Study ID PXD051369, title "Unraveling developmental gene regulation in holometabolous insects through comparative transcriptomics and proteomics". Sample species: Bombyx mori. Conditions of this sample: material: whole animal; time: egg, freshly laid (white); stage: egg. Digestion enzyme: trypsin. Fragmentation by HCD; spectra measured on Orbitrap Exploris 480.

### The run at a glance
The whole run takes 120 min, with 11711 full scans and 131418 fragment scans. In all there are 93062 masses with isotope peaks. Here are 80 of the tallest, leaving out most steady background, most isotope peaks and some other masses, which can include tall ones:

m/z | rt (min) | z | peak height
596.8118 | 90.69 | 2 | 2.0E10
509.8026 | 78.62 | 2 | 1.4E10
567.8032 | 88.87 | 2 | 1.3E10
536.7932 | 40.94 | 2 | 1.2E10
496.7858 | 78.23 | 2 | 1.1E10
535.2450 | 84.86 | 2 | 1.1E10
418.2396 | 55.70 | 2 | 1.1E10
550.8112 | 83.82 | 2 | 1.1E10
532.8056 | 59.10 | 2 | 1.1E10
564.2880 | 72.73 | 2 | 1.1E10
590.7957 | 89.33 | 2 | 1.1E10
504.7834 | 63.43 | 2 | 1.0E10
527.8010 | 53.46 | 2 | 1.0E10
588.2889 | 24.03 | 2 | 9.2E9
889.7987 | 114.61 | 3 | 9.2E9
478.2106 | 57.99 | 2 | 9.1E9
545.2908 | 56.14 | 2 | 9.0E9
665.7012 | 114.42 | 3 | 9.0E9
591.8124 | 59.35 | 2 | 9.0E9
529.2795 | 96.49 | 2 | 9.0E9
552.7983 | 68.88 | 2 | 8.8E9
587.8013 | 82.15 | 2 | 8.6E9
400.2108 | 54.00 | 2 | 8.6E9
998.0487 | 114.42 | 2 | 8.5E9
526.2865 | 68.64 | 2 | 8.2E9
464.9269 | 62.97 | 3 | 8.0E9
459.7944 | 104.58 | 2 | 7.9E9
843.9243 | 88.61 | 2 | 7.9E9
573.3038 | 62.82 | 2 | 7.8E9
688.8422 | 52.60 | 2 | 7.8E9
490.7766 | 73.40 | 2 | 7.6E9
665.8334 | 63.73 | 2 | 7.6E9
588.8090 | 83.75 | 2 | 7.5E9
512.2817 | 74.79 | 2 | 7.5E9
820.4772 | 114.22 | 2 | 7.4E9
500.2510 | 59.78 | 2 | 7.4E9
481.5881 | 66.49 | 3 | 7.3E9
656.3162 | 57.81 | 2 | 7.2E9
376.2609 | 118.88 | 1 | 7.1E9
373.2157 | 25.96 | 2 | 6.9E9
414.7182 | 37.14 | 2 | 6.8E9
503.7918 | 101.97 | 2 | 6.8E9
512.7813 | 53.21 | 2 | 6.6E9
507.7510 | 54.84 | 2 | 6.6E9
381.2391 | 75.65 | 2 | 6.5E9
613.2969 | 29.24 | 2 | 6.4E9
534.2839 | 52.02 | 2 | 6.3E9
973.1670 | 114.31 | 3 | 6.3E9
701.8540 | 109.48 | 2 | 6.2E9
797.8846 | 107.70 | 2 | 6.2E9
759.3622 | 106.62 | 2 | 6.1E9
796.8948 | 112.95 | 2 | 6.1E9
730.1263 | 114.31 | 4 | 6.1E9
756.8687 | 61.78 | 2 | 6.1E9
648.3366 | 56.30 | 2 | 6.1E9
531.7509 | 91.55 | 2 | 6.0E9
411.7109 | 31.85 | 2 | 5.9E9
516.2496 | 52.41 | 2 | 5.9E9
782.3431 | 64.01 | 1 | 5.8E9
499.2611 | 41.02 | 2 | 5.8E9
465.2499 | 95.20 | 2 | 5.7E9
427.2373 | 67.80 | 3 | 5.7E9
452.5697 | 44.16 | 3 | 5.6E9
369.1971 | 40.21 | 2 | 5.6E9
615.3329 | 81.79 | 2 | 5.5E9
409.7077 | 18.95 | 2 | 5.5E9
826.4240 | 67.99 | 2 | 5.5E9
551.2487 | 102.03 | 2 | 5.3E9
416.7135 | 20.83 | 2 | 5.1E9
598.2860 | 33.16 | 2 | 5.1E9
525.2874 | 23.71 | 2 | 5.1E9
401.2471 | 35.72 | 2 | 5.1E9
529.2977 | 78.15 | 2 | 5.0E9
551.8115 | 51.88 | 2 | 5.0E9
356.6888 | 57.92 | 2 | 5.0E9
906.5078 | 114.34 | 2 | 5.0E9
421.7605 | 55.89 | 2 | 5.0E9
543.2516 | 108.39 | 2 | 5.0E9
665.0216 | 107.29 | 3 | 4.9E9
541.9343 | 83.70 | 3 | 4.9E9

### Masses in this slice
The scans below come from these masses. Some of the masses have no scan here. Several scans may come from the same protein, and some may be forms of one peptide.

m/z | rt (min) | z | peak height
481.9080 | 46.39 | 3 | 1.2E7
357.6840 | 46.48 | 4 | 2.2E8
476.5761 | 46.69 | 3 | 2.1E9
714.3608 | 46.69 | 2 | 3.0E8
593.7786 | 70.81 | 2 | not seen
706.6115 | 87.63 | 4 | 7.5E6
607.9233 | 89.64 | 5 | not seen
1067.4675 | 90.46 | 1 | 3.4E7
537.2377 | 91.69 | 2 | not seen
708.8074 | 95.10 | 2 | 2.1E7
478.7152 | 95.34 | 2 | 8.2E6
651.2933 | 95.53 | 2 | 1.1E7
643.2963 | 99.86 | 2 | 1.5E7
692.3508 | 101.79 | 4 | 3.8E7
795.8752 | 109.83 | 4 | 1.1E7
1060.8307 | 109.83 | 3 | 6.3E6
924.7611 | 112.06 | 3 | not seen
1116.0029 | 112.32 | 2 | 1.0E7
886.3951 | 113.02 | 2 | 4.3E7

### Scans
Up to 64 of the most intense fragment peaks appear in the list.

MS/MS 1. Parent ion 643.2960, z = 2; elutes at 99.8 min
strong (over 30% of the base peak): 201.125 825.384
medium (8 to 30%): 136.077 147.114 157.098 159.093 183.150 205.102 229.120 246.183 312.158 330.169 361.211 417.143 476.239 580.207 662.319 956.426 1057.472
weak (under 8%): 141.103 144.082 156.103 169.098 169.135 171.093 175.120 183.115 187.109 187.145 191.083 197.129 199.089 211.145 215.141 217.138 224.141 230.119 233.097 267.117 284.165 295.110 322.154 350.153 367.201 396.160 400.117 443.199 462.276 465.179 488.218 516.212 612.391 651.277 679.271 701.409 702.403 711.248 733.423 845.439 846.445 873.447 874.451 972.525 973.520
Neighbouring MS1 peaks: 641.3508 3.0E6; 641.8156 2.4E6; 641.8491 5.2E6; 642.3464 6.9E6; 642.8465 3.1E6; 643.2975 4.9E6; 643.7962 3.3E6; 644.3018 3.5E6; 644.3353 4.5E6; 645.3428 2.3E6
Fragment ions: [(147.114, "y1 +K"), (246.183, "y2 +V"), (361.211, "y3 +D"), (476.239, "y4 +D"), (662.319, "y5 +W"), (825.384, "y6 +Y"), (956.426, "y7 +M"), (1057.472, "y8 +T"), (229.120, "b2 +DL"), (330.169, "b3 +T"), (312.158, "b3-H2O"), (443.199, "b4-H2O"), (201.125, "a2"), (187.145, "internal LT-CO"), (197.129, "internal LT-H2O"), (205.102, "internal TM-CO"), (215.141, "internal LT"), (233.097, "internal TM"), (350.153, "internal YW"), (396.160, "internal TMY"), (417.143, "internal WDD"), (465.179, "internal YWD"), (516.212, "internal WDDV"), (580.207, "internal YWDD"), (136.077, "immonium Y"), (159.093, "immonium W")]
Sequence: DLTMYWDDVK (almost certain, 99%)

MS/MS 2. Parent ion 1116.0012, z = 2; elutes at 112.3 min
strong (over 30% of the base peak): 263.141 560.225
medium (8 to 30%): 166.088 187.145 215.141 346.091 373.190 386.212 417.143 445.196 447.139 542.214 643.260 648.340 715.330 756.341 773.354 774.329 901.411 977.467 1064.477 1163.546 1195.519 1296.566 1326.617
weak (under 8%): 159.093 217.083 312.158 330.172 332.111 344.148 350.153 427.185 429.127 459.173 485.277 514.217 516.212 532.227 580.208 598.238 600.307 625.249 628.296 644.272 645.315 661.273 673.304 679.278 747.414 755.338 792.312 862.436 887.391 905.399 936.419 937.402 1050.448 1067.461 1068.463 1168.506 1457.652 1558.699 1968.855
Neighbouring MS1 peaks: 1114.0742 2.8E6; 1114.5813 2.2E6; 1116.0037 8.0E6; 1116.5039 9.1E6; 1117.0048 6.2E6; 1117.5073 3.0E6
Fragment ions: [(166.088, "y1 +F"), (263.141, "y2 +P"), (648.340, "y5 +KEQ"), (747.414, "y6 +V"), (862.436, "y7 +D"), (977.467, "y8 +D"), (1163.546, "y9 +W"), (1326.617, "y10 +Y"), (1457.652, "y11 +M"), (1558.699, "y12 +T"), (215.141, "b2 +IT"), (330.172, "b3 +D"), (445.196, "b4 +D"), (560.225, "b5 +D"), (673.304, "b6 +L"), (905.399, "b8 +TM"), (1068.463, "b9 +Y"), (1968.855, "b16"), (373.190, "y3-H2O"), (312.158, "b3-H2O"), (427.185, "b4-H2O"), (542.214, "b5-H2O"), (756.341, "b7-H2O"), (887.391, "b8-H2O"), (1050.448, "b9-H2O"), (187.145, "a2"), (532.227, "a5"), (645.315, "a6"), (217.083, "internal TD"), (332.111, "internal TDD"), (344.148, "internal DDL"), (346.091, "internal DDD"), (350.153, "internal YW"), (417.143, "internal WDD"), (447.139, "internal TDDD"), (459.173, "internal DDDL"), (485.277, "internal VKEQ"), (516.212, "internal WDDV"), (580.208, "internal YWDD"), (159.093, "immonium W")]
Sequence: ITDDDLTMYWDDVKEQPF (almost certain, 99%)

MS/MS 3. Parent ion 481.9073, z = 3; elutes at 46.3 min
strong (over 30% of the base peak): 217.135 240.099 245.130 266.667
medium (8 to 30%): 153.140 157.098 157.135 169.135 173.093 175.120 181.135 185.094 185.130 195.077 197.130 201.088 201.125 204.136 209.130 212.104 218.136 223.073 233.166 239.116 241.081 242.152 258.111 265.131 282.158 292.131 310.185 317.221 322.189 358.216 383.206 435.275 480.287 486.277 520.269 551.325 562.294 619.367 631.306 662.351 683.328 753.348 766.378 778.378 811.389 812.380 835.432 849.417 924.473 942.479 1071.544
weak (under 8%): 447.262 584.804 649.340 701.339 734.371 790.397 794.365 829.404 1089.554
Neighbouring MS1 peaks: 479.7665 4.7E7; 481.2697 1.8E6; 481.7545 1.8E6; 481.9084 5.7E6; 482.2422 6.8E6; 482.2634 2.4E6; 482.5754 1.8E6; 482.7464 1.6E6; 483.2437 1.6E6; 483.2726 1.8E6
Fragment ions: [(701.339, "y5"), (829.404, "y6 +Q"), (942.479, "y7 +L"), (1089.554, "y8 +F"), (258.111, "b2 +EQ"), (282.158, "y2-H2O"), (383.206, "y3-H2O"), (520.269, "y4-H2O"), (683.328, "y5-H2O"), (811.389, "y6-H2O"), (812.380, "y6-NH3"), (924.473, "y7-H2O"), (1071.544, "y8-H2O"), (584.804, "y9-H2O^2+"), (240.099, "b2-H2O"), (241.081, "b2-NH3")]
Sequence: EQPFLQYHTH(ox)K (more likely than not, 70%)

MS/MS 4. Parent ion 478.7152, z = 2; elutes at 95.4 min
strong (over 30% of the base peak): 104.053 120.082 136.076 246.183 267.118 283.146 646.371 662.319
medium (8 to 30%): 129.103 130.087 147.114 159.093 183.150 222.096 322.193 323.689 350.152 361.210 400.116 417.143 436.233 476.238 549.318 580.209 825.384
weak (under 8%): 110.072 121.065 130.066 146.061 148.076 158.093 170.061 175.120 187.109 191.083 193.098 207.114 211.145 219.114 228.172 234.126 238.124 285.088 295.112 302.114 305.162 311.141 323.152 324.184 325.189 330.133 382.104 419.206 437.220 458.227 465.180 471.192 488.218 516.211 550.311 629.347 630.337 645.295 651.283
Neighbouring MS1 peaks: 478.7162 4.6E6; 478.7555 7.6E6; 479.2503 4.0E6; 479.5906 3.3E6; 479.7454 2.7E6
Against scan 1, the neutral mass is about 329.16 Da lighter. Recurring here: scan 1's y1, y2, y3, y4, y5 and y6.
Fragment ions: [(147.114, "y1 +K"), (246.183, "y2 +V"), (361.210, "y3 +D"), (476.238, "y4 +D"), (662.319, "y5 +W"), (825.384, "y6 +Y"), (295.112, "b2 +MY"), (129.103, "y1-H2O"), (130.087, "y1-NH3"), (228.172, "y2-H2O"), (458.227, "y4-H2O"), (645.295, "y5-NH3"), (323.152, "y5-NH3^2+"), (267.118, "a2"), (302.114, "internal WD"), (330.133, "internal DDV"), (350.152, "internal YW"), (417.143, "internal WDD"), (465.180, "internal YWD"), (516.211, "internal WDDV"), (580.209, "internal YWDD"), (104.053, "immonium M"), (136.076, "immonium Y"), (159.093, "immonium W")]
Sequence: MYWDDVK (almost certain, 99%)

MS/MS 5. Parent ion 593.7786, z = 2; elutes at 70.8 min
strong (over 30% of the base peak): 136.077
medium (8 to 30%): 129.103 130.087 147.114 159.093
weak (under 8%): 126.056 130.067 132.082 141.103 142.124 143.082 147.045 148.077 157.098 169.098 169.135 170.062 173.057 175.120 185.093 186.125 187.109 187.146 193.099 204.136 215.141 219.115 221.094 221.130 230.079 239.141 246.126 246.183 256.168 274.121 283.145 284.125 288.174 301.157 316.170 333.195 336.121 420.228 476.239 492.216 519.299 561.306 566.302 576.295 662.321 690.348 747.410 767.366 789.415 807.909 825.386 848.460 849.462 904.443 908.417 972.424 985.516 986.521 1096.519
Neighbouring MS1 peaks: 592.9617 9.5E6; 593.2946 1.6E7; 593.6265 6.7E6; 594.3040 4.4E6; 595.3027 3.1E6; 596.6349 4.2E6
Against scan 1, this peptide measures about 99.03 Da lighter. Recurring here: scan 1's y1, y2, y4, y5 and y6.
Fragment ions: [(147.114, "y1 +K"), (246.183, "y2 +V"), (476.239, "y4 +DD"), (662.321, "y5 +W"), (825.386, "y6 +Y"), (972.424, "y7 +M(ox)"), (215.141, "b2 +LT"), (129.103, "y1-H2O"), (130.087, "y1-NH3"), (908.417, "y7-CH4SO"), (187.146, "a2"), (136.077, "immonium Y"), (159.093, "immonium W")]
Sequence: LTM(ox)YWDDVK (almost certain, 99%)

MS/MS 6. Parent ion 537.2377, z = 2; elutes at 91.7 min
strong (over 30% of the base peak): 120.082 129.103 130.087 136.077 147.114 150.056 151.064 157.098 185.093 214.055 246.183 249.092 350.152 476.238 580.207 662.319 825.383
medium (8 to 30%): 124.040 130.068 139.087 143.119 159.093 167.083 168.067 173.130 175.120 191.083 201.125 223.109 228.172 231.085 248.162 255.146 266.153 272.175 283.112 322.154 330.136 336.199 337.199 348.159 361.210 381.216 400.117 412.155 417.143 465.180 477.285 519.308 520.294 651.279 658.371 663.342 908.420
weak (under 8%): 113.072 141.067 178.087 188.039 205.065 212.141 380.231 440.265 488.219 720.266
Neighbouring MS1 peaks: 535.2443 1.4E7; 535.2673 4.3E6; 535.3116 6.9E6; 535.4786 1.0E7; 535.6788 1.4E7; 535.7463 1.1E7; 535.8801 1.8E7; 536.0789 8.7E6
Relative to scan 5, this peptide measures about 113.08 Da lighter. Recurring here: scan 5's y1, y2, y4, y5 and y6.
Fragment ions: [(147.114, "y1 +K"), (246.183, "y2 +V"), (361.210, "y3 +D"), (476.238, "y4 +D"), (662.319, "y5 +W"), (825.383, "y6 +Y"), (249.092, "b2 +TM(ox)"), (412.155, "b3 +Y"), (129.103, "y1-H2O"), (130.087, "y1-NH3"), (228.172, "y2-H2O"), (908.420, "y7-CH4SO"), (185.093, "b2-CH4SO"), (348.159, "b3-CH4SO"), (417.143, "internal WDD"), (465.180, "internal YWD"), (580.207, "internal YWDD"), (136.077, "immonium Y"), (159.093, "immonium W")]
Sequence: TM(ox)YWDDVK (almost certain, 99%)

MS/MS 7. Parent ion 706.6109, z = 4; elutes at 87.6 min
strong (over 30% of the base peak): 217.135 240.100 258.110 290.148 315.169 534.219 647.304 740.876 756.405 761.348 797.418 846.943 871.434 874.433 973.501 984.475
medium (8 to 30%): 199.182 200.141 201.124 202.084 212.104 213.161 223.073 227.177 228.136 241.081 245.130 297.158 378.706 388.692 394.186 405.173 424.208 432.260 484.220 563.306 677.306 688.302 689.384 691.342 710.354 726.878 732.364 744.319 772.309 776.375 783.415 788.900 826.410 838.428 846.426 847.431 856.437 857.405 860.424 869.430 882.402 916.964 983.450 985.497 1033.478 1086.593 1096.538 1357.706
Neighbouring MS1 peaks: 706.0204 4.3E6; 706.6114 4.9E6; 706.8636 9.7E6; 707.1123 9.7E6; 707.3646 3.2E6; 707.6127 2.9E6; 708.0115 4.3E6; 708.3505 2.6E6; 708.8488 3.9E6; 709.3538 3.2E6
Fragment ions: [(290.148, "y2 +DR"), (405.173, "y3 +D"), (534.219, "y4 +E"), (647.304, "y5 +I"), (761.348, "y6 +N"), (874.433, "y7 +I"), (973.501, "y8 +V"), (1086.593, "y9 +L"), (1357.706, "y12 +DGV"), (258.110, "b2 +EQ"), (869.430, "b14^2+"), (744.319, "y6-NH3"), (857.405, "y7-NH3"), (1096.538, "y18-NH3^2+"), (240.100, "b2-H2O"), (241.081, "b2-NH3"), (484.220, "b4-H2O"), (860.424, "b14-H2O^2+"), (916.964, "b15-H2O^2+"), (200.141, "internal IN-CO"), (213.161, "internal VL"), (217.135, "internal PF-CO"), (228.136, "internal IN"), (245.130, "internal PF")]
Sequence: EQPFLQYHTHK(cam)DGVLVINIEDDR (less likely, 15%); EQPFLQYHTH(cam)KDGVLVINIEDDR (less likely, 10%); EQPFLQYH(cam)THKDGVLVINIEDDR (less likely, 10%)
Too few site-determining ions to place the modification firmly.

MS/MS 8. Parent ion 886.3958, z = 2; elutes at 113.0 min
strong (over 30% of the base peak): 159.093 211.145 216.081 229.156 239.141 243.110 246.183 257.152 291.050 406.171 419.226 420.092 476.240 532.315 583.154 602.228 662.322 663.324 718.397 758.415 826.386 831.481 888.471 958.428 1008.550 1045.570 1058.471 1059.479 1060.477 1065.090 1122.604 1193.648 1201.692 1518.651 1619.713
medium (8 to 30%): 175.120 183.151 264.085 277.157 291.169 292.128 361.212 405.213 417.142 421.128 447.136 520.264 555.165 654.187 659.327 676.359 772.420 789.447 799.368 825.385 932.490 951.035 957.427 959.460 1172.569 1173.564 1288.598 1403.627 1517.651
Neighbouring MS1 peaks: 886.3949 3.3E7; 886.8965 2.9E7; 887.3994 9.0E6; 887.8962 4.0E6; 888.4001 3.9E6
Relative to scan 1, the neutral mass is about 486.20 Da heavier. Shared peaks include scan 1's y2, y3, y4, y5 and y6.
Fragment ions: [(246.183, "y2 +VK"), (361.212, "y3 +D"), (476.240, "y4 +D"), (662.322, "y5 +W"), (825.385, "y6 +Y"), (257.152, "b2 +(ac)-IT"), (239.141, "b2-H2O"), (229.156, "a2"), (417.142, "internal WDD"), (447.136, "internal TDDD"), (159.093, "immonium W")]
Sequence: (ac)-ITDDDLTMYWDDVK (highly likely, 90%)

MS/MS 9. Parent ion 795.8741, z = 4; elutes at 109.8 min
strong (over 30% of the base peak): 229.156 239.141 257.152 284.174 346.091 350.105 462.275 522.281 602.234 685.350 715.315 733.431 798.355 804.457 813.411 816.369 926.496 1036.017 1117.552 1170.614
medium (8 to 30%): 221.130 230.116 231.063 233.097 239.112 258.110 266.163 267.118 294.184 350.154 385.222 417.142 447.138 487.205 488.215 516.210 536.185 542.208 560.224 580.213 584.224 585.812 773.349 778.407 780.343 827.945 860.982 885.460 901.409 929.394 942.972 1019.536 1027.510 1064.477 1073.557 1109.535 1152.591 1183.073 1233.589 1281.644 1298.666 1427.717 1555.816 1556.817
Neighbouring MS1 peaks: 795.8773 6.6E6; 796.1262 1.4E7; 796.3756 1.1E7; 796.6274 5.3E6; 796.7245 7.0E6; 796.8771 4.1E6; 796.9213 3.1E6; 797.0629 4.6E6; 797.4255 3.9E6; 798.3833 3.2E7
Fragment ions: [(284.174, "y2 +HK"), (385.222, "y3 +T"), (522.281, "y4 +H"), (685.350, "y5 +Y"), (813.411, "y6 +Q"), (926.496, "y7 +L"), (1073.557, "y8 +F"), (1170.614, "y9 +P"), (585.812, "y9^2+"), (1298.666, "y10 +Q"), (1427.717, "y11 +E"), (1555.816, "y12 +K"), (778.407, "y12^2+"), (827.945, "y13^2+ +V"), (885.460, "y14^2+ +D"), (942.972, "y15^2+ +D"), (1036.017, "y16^2+ +W"), (1117.552, "y17^2+ +Y"), (1183.073, "y18^2+ +M"), (1233.589, "y19^2+ +T"), (257.152, "b2 +(ac)-IT"), (487.205, "b4 +DD"), (602.234, "b5 +D"), (715.315, "b6 +L"), (816.369, "b7 +T"), (266.163, "y2-H2O"), (1152.591, "y9-H2O"), (1281.644, "y10-NH3"), (1027.510, "y16-NH3^2+"), (239.141, "b2-H2O"), (584.224, "b5-H2O"), (798.355, "b7-H2O"), (929.394, "b8-H2O"), (229.156, "a2"), (230.116, "internal EQ-CO"), (231.063, "internal DD"), (233.097, "internal TM"), (258.110, "internal EQ"), (346.091, "internal DDD"), (350.154, "internal YW"), (417.142, "internal WDD"), (447.138, "internal TDDD"), (516.210, "internal WDDV"), (1556.817, "y12 M+1")]
Sequence: (ac)-ITDDDLTMYWDDVKEQPFLQYHTHK (highly likely, 90%)

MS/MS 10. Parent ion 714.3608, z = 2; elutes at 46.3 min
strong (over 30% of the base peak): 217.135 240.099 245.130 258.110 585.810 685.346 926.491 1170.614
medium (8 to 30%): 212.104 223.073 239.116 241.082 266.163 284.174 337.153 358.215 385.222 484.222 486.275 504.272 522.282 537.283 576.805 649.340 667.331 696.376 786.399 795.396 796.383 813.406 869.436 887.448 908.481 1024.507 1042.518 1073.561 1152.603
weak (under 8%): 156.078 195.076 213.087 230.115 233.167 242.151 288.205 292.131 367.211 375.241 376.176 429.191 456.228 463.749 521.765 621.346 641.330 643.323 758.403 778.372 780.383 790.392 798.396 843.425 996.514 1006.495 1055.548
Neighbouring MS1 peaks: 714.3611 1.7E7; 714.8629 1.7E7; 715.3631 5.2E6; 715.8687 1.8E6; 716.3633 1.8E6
Compared with scan 9, the neutral mass is about 1752.76 Da lighter. The peaks in common include that scan's y3, y4, y5, y6, y7, y8, y9 and y9^2+.
Fragment ions: [(284.174, "y2 +HK"), (385.222, "y3 +T"), (522.282, "y4 +H"), (685.346, "y5 +Y"), (813.406, "y6 +Q"), (926.491, "y7 +L"), (463.749, "y7^2+"), (1073.561, "y8 +F"), (537.283, "y8^2+"), (1170.614, "y9 +P"), (585.810, "y9^2+"), (258.110, "b2 +EQ"), (266.163, "y2-H2O"), (367.211, "y3-H2O"), (504.272, "y4-H2O"), (667.331, "y5-H2O"), (795.396, "y6-H2O"), (796.383, "y6-NH3"), (908.481, "y7-H2O"), (1055.548, "y8-H2O"), (1152.603, "y9-H2O"), (576.805, "y9-H2O^2+"), (641.330, "y10-NH3^2+"), (240.099, "b2-H2O"), (241.082, "b2-NH3"), (337.153, "b3-H2O"), (484.222, "b4-H2O"), (230.115, "a2"), (217.135, "internal PF-CO"), (239.116, "internal HT"), (242.151, "internal LQ"), (245.130, "internal PF"), (292.131, "internal QY"), (358.215, "internal PFL"), (376.176, "internal HTH"), (429.191, "internal QYH"), (486.275, "internal QPFL"), (649.340, "internal PFLQY"), (786.399, "internal PFLQYH")]
Sequence: EQPFLQYHTHK (almost certain, 99%)

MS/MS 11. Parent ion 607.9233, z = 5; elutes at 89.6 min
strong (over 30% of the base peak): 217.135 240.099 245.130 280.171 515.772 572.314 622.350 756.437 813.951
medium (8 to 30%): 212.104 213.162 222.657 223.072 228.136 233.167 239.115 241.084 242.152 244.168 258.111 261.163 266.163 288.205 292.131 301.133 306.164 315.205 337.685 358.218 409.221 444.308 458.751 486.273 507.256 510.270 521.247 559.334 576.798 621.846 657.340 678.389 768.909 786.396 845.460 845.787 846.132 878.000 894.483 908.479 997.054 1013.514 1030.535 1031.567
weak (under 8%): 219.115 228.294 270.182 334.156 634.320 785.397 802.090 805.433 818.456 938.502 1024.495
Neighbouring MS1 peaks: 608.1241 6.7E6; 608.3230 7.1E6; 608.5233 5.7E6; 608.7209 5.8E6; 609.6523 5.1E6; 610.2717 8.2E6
Fragment ions: [(288.205, "y2 +IR"), (444.308, "y3 +R"), (222.657, "y3^2+"), (559.334, "y4 +D"), (280.171, "y4^2+"), (337.685, "y5^2+ +D"), (458.751, "y7^2+ +IE"), (306.164, "y7^3+"), (1030.535, "y8 +N"), (515.772, "y8^2+"), (572.314, "y9^2+ +I"), (621.846, "y10^2+ +V"), (678.389, "y11^2+ +L"), (756.437, "y13^2+ +GV"), (813.951, "y14^2+ +D"), (878.000, "y15^2+ +K"), (997.054, "y17^2+ +TH"), (845.460, "y21^3+"), (894.483, "y22^3+ +F"), (258.111, "b2 +EQ"), (657.340, "y5-NH3"), (785.397, "y6-H2O"), (1013.514, "y8-NH3"), (507.256, "y8-NH3^2+"), (805.433, "y14-NH3^2+"), (240.099, "b2-H2O"), (241.084, "b2-NH3"), (213.162, "internal VL"), (217.135, "internal PF-CO"), (228.136, "internal IN"), (233.167, "internal FL-CO"), (239.115, "internal HT"), (242.152, "internal LQ"), (245.130, "internal PF"), (261.163, "internal FL"), (266.163, "internal HK"), (270.182, "internal GVL"), (292.131, "internal QY"), (301.133, "internal YH"), (486.273, "internal QPFL"), (786.396, "internal PFLQYH"), (622.350, "y10^2+ M+1"), (845.787, "y21^3+ M+1")]
Sequence: EQPFLQYHTHKDGVLVINIEDDRIR (almost certain, 99%)

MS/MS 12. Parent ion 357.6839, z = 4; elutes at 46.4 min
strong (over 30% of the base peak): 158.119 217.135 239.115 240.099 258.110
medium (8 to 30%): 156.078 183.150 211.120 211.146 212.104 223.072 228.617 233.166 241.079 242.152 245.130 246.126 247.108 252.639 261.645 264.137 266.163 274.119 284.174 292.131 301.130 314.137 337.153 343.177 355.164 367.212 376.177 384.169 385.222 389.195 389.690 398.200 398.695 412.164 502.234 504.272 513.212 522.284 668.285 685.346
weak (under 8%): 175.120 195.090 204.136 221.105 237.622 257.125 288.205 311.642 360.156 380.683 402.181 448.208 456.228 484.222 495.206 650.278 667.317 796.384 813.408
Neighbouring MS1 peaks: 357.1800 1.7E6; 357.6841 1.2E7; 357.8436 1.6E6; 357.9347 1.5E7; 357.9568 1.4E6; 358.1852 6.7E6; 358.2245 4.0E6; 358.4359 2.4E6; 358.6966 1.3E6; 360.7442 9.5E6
The same neutral mass as scan 10, in a different charge state and at about the same time. Shared peaks include that scan's b2, y2, y3, y4, y5 and y6.
Fragment ions: [(284.174, "y2 +HK"), (385.222, "y3 +T"), (522.284, "y4 +H"), (261.645, "y4^2+"), (685.346, "y5 +Y"), (343.177, "y5^2+"), (813.408, "y6 +Q"), (258.110, "b2 +EQ"), (355.164, "b3 +P"), (502.234, "b4 +F"), (266.163, "y2-H2O"), (367.212, "y3-H2O"), (504.272, "y4-H2O"), (252.639, "y4-H2O^2+"), (796.384, "y6-NH3"), (398.200, "y6-H2O^2+"), (398.695, "y6-NH3^2+"), (240.099, "b2-H2O"), (337.153, "b3-H2O"), (484.222, "b4-H2O"), (211.120, "internal HT-CO"), (217.135, "internal PF-CO"), (221.105, "internal HT-H2O"), (239.115, "internal HT"), (242.152, "internal LQ"), (245.130, "internal PF"), (264.137, "internal QY-CO"), (292.131, "internal QY"), (301.130, "internal YH"), (376.177, "internal HTH"), (384.169, "internal YHT-H2O"), (402.181, "internal YHT")]
Sequence: EQPFLQYHTHK (almost certain, 99%)

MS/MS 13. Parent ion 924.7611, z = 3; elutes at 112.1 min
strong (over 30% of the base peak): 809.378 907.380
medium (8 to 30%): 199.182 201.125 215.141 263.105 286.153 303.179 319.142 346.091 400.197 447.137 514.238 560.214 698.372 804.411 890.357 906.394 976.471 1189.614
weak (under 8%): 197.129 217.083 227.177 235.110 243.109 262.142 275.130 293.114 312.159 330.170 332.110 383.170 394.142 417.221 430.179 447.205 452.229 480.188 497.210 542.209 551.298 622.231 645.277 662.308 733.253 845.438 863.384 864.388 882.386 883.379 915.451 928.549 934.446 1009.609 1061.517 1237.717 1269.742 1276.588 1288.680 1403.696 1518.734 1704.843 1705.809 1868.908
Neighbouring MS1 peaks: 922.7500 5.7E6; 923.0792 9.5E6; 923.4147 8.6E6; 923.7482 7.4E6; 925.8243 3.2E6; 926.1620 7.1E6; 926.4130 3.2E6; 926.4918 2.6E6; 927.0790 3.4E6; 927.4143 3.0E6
Compared with scan 2, this peptide measures about 541.27 Da heavier. Recurring here: scan 2's b2 and b3. Shifted by that mass: that scan's y2 to 804.411 (y6 here), y5 to 1189.614 (y9 here), y6 to 1288.680 (y10 here), y7 to 1403.696 (y11 here), y8 to 1518.734 (y12 here).
Fragment ions: [(319.142, "y2 +YH"), (447.205, "y3 +Q"), (804.411, "y6 +PFL"), (1061.517, "y8 +EQ"), (1189.614, "y9 +K"), (1288.680, "y10 +V"), (1403.696, "y11 +D"), (1518.734, "y12 +D"), (1704.843, "y13 +W"), (934.446, "y14^2+ +Y"), (215.141, "b2 +IT"), (330.170, "b3 +D"), (430.179, "y3-NH3"), (915.451, "y7-NH3"), (197.129, "b2-H2O"), (312.159, "b3-H2O"), (542.209, "b5-H2O"), (332.110, "internal TDD"), (346.091, "internal DDD"), (447.137, "internal TDDD")]
Sequence: ITDDDLTMYWDDVKEQPFLQYH (almost certain, 99%)

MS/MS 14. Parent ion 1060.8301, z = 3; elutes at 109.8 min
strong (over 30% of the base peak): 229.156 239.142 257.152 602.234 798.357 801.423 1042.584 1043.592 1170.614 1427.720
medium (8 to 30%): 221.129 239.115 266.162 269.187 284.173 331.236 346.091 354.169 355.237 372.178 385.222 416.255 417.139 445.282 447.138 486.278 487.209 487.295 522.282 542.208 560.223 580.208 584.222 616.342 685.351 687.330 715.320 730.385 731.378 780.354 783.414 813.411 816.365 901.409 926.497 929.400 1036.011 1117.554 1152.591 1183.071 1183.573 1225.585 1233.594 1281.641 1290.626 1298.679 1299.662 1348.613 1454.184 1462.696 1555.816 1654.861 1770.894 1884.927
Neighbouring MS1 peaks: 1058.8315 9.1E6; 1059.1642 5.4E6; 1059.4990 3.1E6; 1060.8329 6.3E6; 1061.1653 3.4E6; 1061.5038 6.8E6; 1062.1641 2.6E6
Same neutral mass as scan 9, at another charge and at about the same time. Recurring here: that scan's y9, y10, y11, y12, y16^2+, y17^2+, y18^2+ and y19^2+.
Fragment ions: [(284.173, "y2 +HK"), (385.222, "y3 +T"), (522.282, "y4 +H"), (685.351, "y5 +Y"), (813.411, "y6 +Q"), (926.497, "y7 +L"), (1170.614, "y9 +PF"), (1298.679, "y10 +Q"), (1427.720, "y11 +E"), (1555.816, "y12 +K"), (1654.861, "y13 +V"), (1884.927, "y15 +DD"), (1036.011, "y16^2+ +W"), (1117.554, "y17^2+ +Y"), (1183.071, "y18^2+ +M"), (1233.594, "y19^2+ +T"), (1462.696, "y23^2+"), (257.152, "b2 +(ac)-IT"), (372.178, "b3 +D"), (487.209, "b4 +D"), (602.234, "b5 +D"), (715.320, "b6 +L"), (816.365, "b7 +T"), (266.162, "y2-H2O"), (1152.591, "y9-H2O"), (1281.641, "y10-NH3"), (1454.184, "y23-NH3^2+"), (239.142, "b2-H2O"), (354.169, "b3-H2O"), (584.222, "b5-H2O"), (798.357, "b7-H2O"), (929.400, "b8-H2O"), (229.156, "a2"), (687.330, "a6"), (239.115, "internal HT"), (346.091, "internal DDD"), (447.138, "internal TDDD"), (486.278, "internal QPFL"), (580.208, "internal YWDD"), (1183.573, "y18^2+ M+1")]
Sequence: (ac)-ITDDDLTMYWDDVKEQPFLQYHTHK (highly likely, 90%)

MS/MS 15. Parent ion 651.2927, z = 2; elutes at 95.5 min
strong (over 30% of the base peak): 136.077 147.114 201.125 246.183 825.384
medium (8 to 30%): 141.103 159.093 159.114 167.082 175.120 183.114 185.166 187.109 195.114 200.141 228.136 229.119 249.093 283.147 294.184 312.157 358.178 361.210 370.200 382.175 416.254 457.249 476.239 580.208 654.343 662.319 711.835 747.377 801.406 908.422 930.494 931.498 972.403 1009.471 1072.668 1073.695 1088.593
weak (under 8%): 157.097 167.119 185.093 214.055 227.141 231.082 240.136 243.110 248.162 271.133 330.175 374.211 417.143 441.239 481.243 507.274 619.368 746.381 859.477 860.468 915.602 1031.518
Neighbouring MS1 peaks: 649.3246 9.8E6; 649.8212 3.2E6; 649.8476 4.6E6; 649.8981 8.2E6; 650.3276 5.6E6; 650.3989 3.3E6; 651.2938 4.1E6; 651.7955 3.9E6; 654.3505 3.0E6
Relative to scan 1, this peptide measures about 15.99 Da heavier. Recurring here: that scan's b2, y1, y2, y3, y4, y5 and y6.
Fragment ions: [(147.114, "y1 +K"), (246.183, "y2 +V"), (361.210, "y3 +D"), (476.239, "y4 +D"), (662.319, "y5 +W"), (825.384, "y6 +Y"), (229.119, "b2 +DL"), (908.422, "y7-CH4SO"), (1009.471, "y8-CH4SO"), (312.157, "b3-H2O"), (201.125, "a2"), (231.082, "internal TM(ox)-H2O"), (249.093, "internal TM(ox)"), (417.143, "internal WDD"), (580.208, "internal YWDD"), (136.077, "immonium Y"), (159.093, "immonium W")]
Sequence: DLTM(ox)YWDDVK (almost certain, 99%)

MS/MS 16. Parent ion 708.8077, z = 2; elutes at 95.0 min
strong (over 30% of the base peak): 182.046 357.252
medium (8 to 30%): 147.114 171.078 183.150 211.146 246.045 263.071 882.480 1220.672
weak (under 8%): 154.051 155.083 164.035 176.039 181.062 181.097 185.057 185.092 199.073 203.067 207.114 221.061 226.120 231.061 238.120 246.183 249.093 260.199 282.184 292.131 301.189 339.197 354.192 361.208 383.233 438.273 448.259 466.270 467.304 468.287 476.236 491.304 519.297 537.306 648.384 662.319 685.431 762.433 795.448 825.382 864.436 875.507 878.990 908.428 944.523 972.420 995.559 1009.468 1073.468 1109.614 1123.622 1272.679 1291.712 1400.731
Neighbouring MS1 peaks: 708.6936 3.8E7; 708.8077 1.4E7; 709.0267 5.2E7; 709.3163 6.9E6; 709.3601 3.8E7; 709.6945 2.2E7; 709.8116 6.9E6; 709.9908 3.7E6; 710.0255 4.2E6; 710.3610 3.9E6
Against scan 15, the neutral mass is about 115.03 Da heavier. The peaks in common include scan 15's y1, y2, y3, y4, y5 and y6.
Fragment ions: [(147.114, "y1 +K"), (246.183, "y2 +V"), (361.208, "y3 +D"), (476.236, "y4 +D"), (662.319, "y5 +W"), (825.382, "y6 +Y"), (972.420, "y7 +M(ox)"), (1073.468, "y8 +T"), (231.061, "b2 +DD"), (1009.468, "y8-CH4SO"), (203.067, "a2")]
Sequence: DDLTM(ox)YWDDVK (highly likely, 90%)

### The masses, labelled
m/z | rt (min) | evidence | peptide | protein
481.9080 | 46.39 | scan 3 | EQPFLQYHTH(ox)K (uncertain) | VG, if the peptide is right
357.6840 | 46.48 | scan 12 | EQPFLQYHTHK | VG
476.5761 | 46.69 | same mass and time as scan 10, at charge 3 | EQPFLQYHTHK | VG
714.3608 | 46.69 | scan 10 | EQPFLQYHTHK | VG
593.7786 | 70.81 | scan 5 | LTM(ox)YWDDVK | VG
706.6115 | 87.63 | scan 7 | EQPFLQYHTHK(cam)DGVLVINIEDDR (only a guess) | VG, if the peptide is right
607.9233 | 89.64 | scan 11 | EQPFLQYHTHKDGVLVINIEDDRIR | VG
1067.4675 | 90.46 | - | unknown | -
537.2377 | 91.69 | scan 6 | TM(ox)YWDDVK | VG
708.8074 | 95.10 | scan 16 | DDLTM(ox)YWDDVK | VG
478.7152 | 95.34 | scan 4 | MYWDDVK | VG
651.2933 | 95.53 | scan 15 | DLTM(ox)YWDDVK | VG
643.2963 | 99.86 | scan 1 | DLTMYWDDVK | VG
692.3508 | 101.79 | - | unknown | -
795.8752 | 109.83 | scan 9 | (ac)-ITDDDLTMYWDDVKEQPFLQYHTHK | VG
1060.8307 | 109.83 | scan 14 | (ac)-ITDDDLTMYWDDVKEQPFLQYHTHK | VG
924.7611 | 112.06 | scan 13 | ITDDDLTMYWDDVKEQPFLQYH | VG
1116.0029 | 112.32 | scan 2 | ITDDDLTMYWDDVKEQPF | VG
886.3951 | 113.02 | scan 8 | (ac)-ITDDDLTMYWDDVK | VG

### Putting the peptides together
- Scans 1, 2, 4, 5, 6, 8, 9, 10, 11, 12, 13, 14, 15 and 16: 11 peptides of Vitellogenin (VG, Q27309). These scans cover residues 1541-1579 of its 1782 residues. Scans 3 and 7 may belong here too.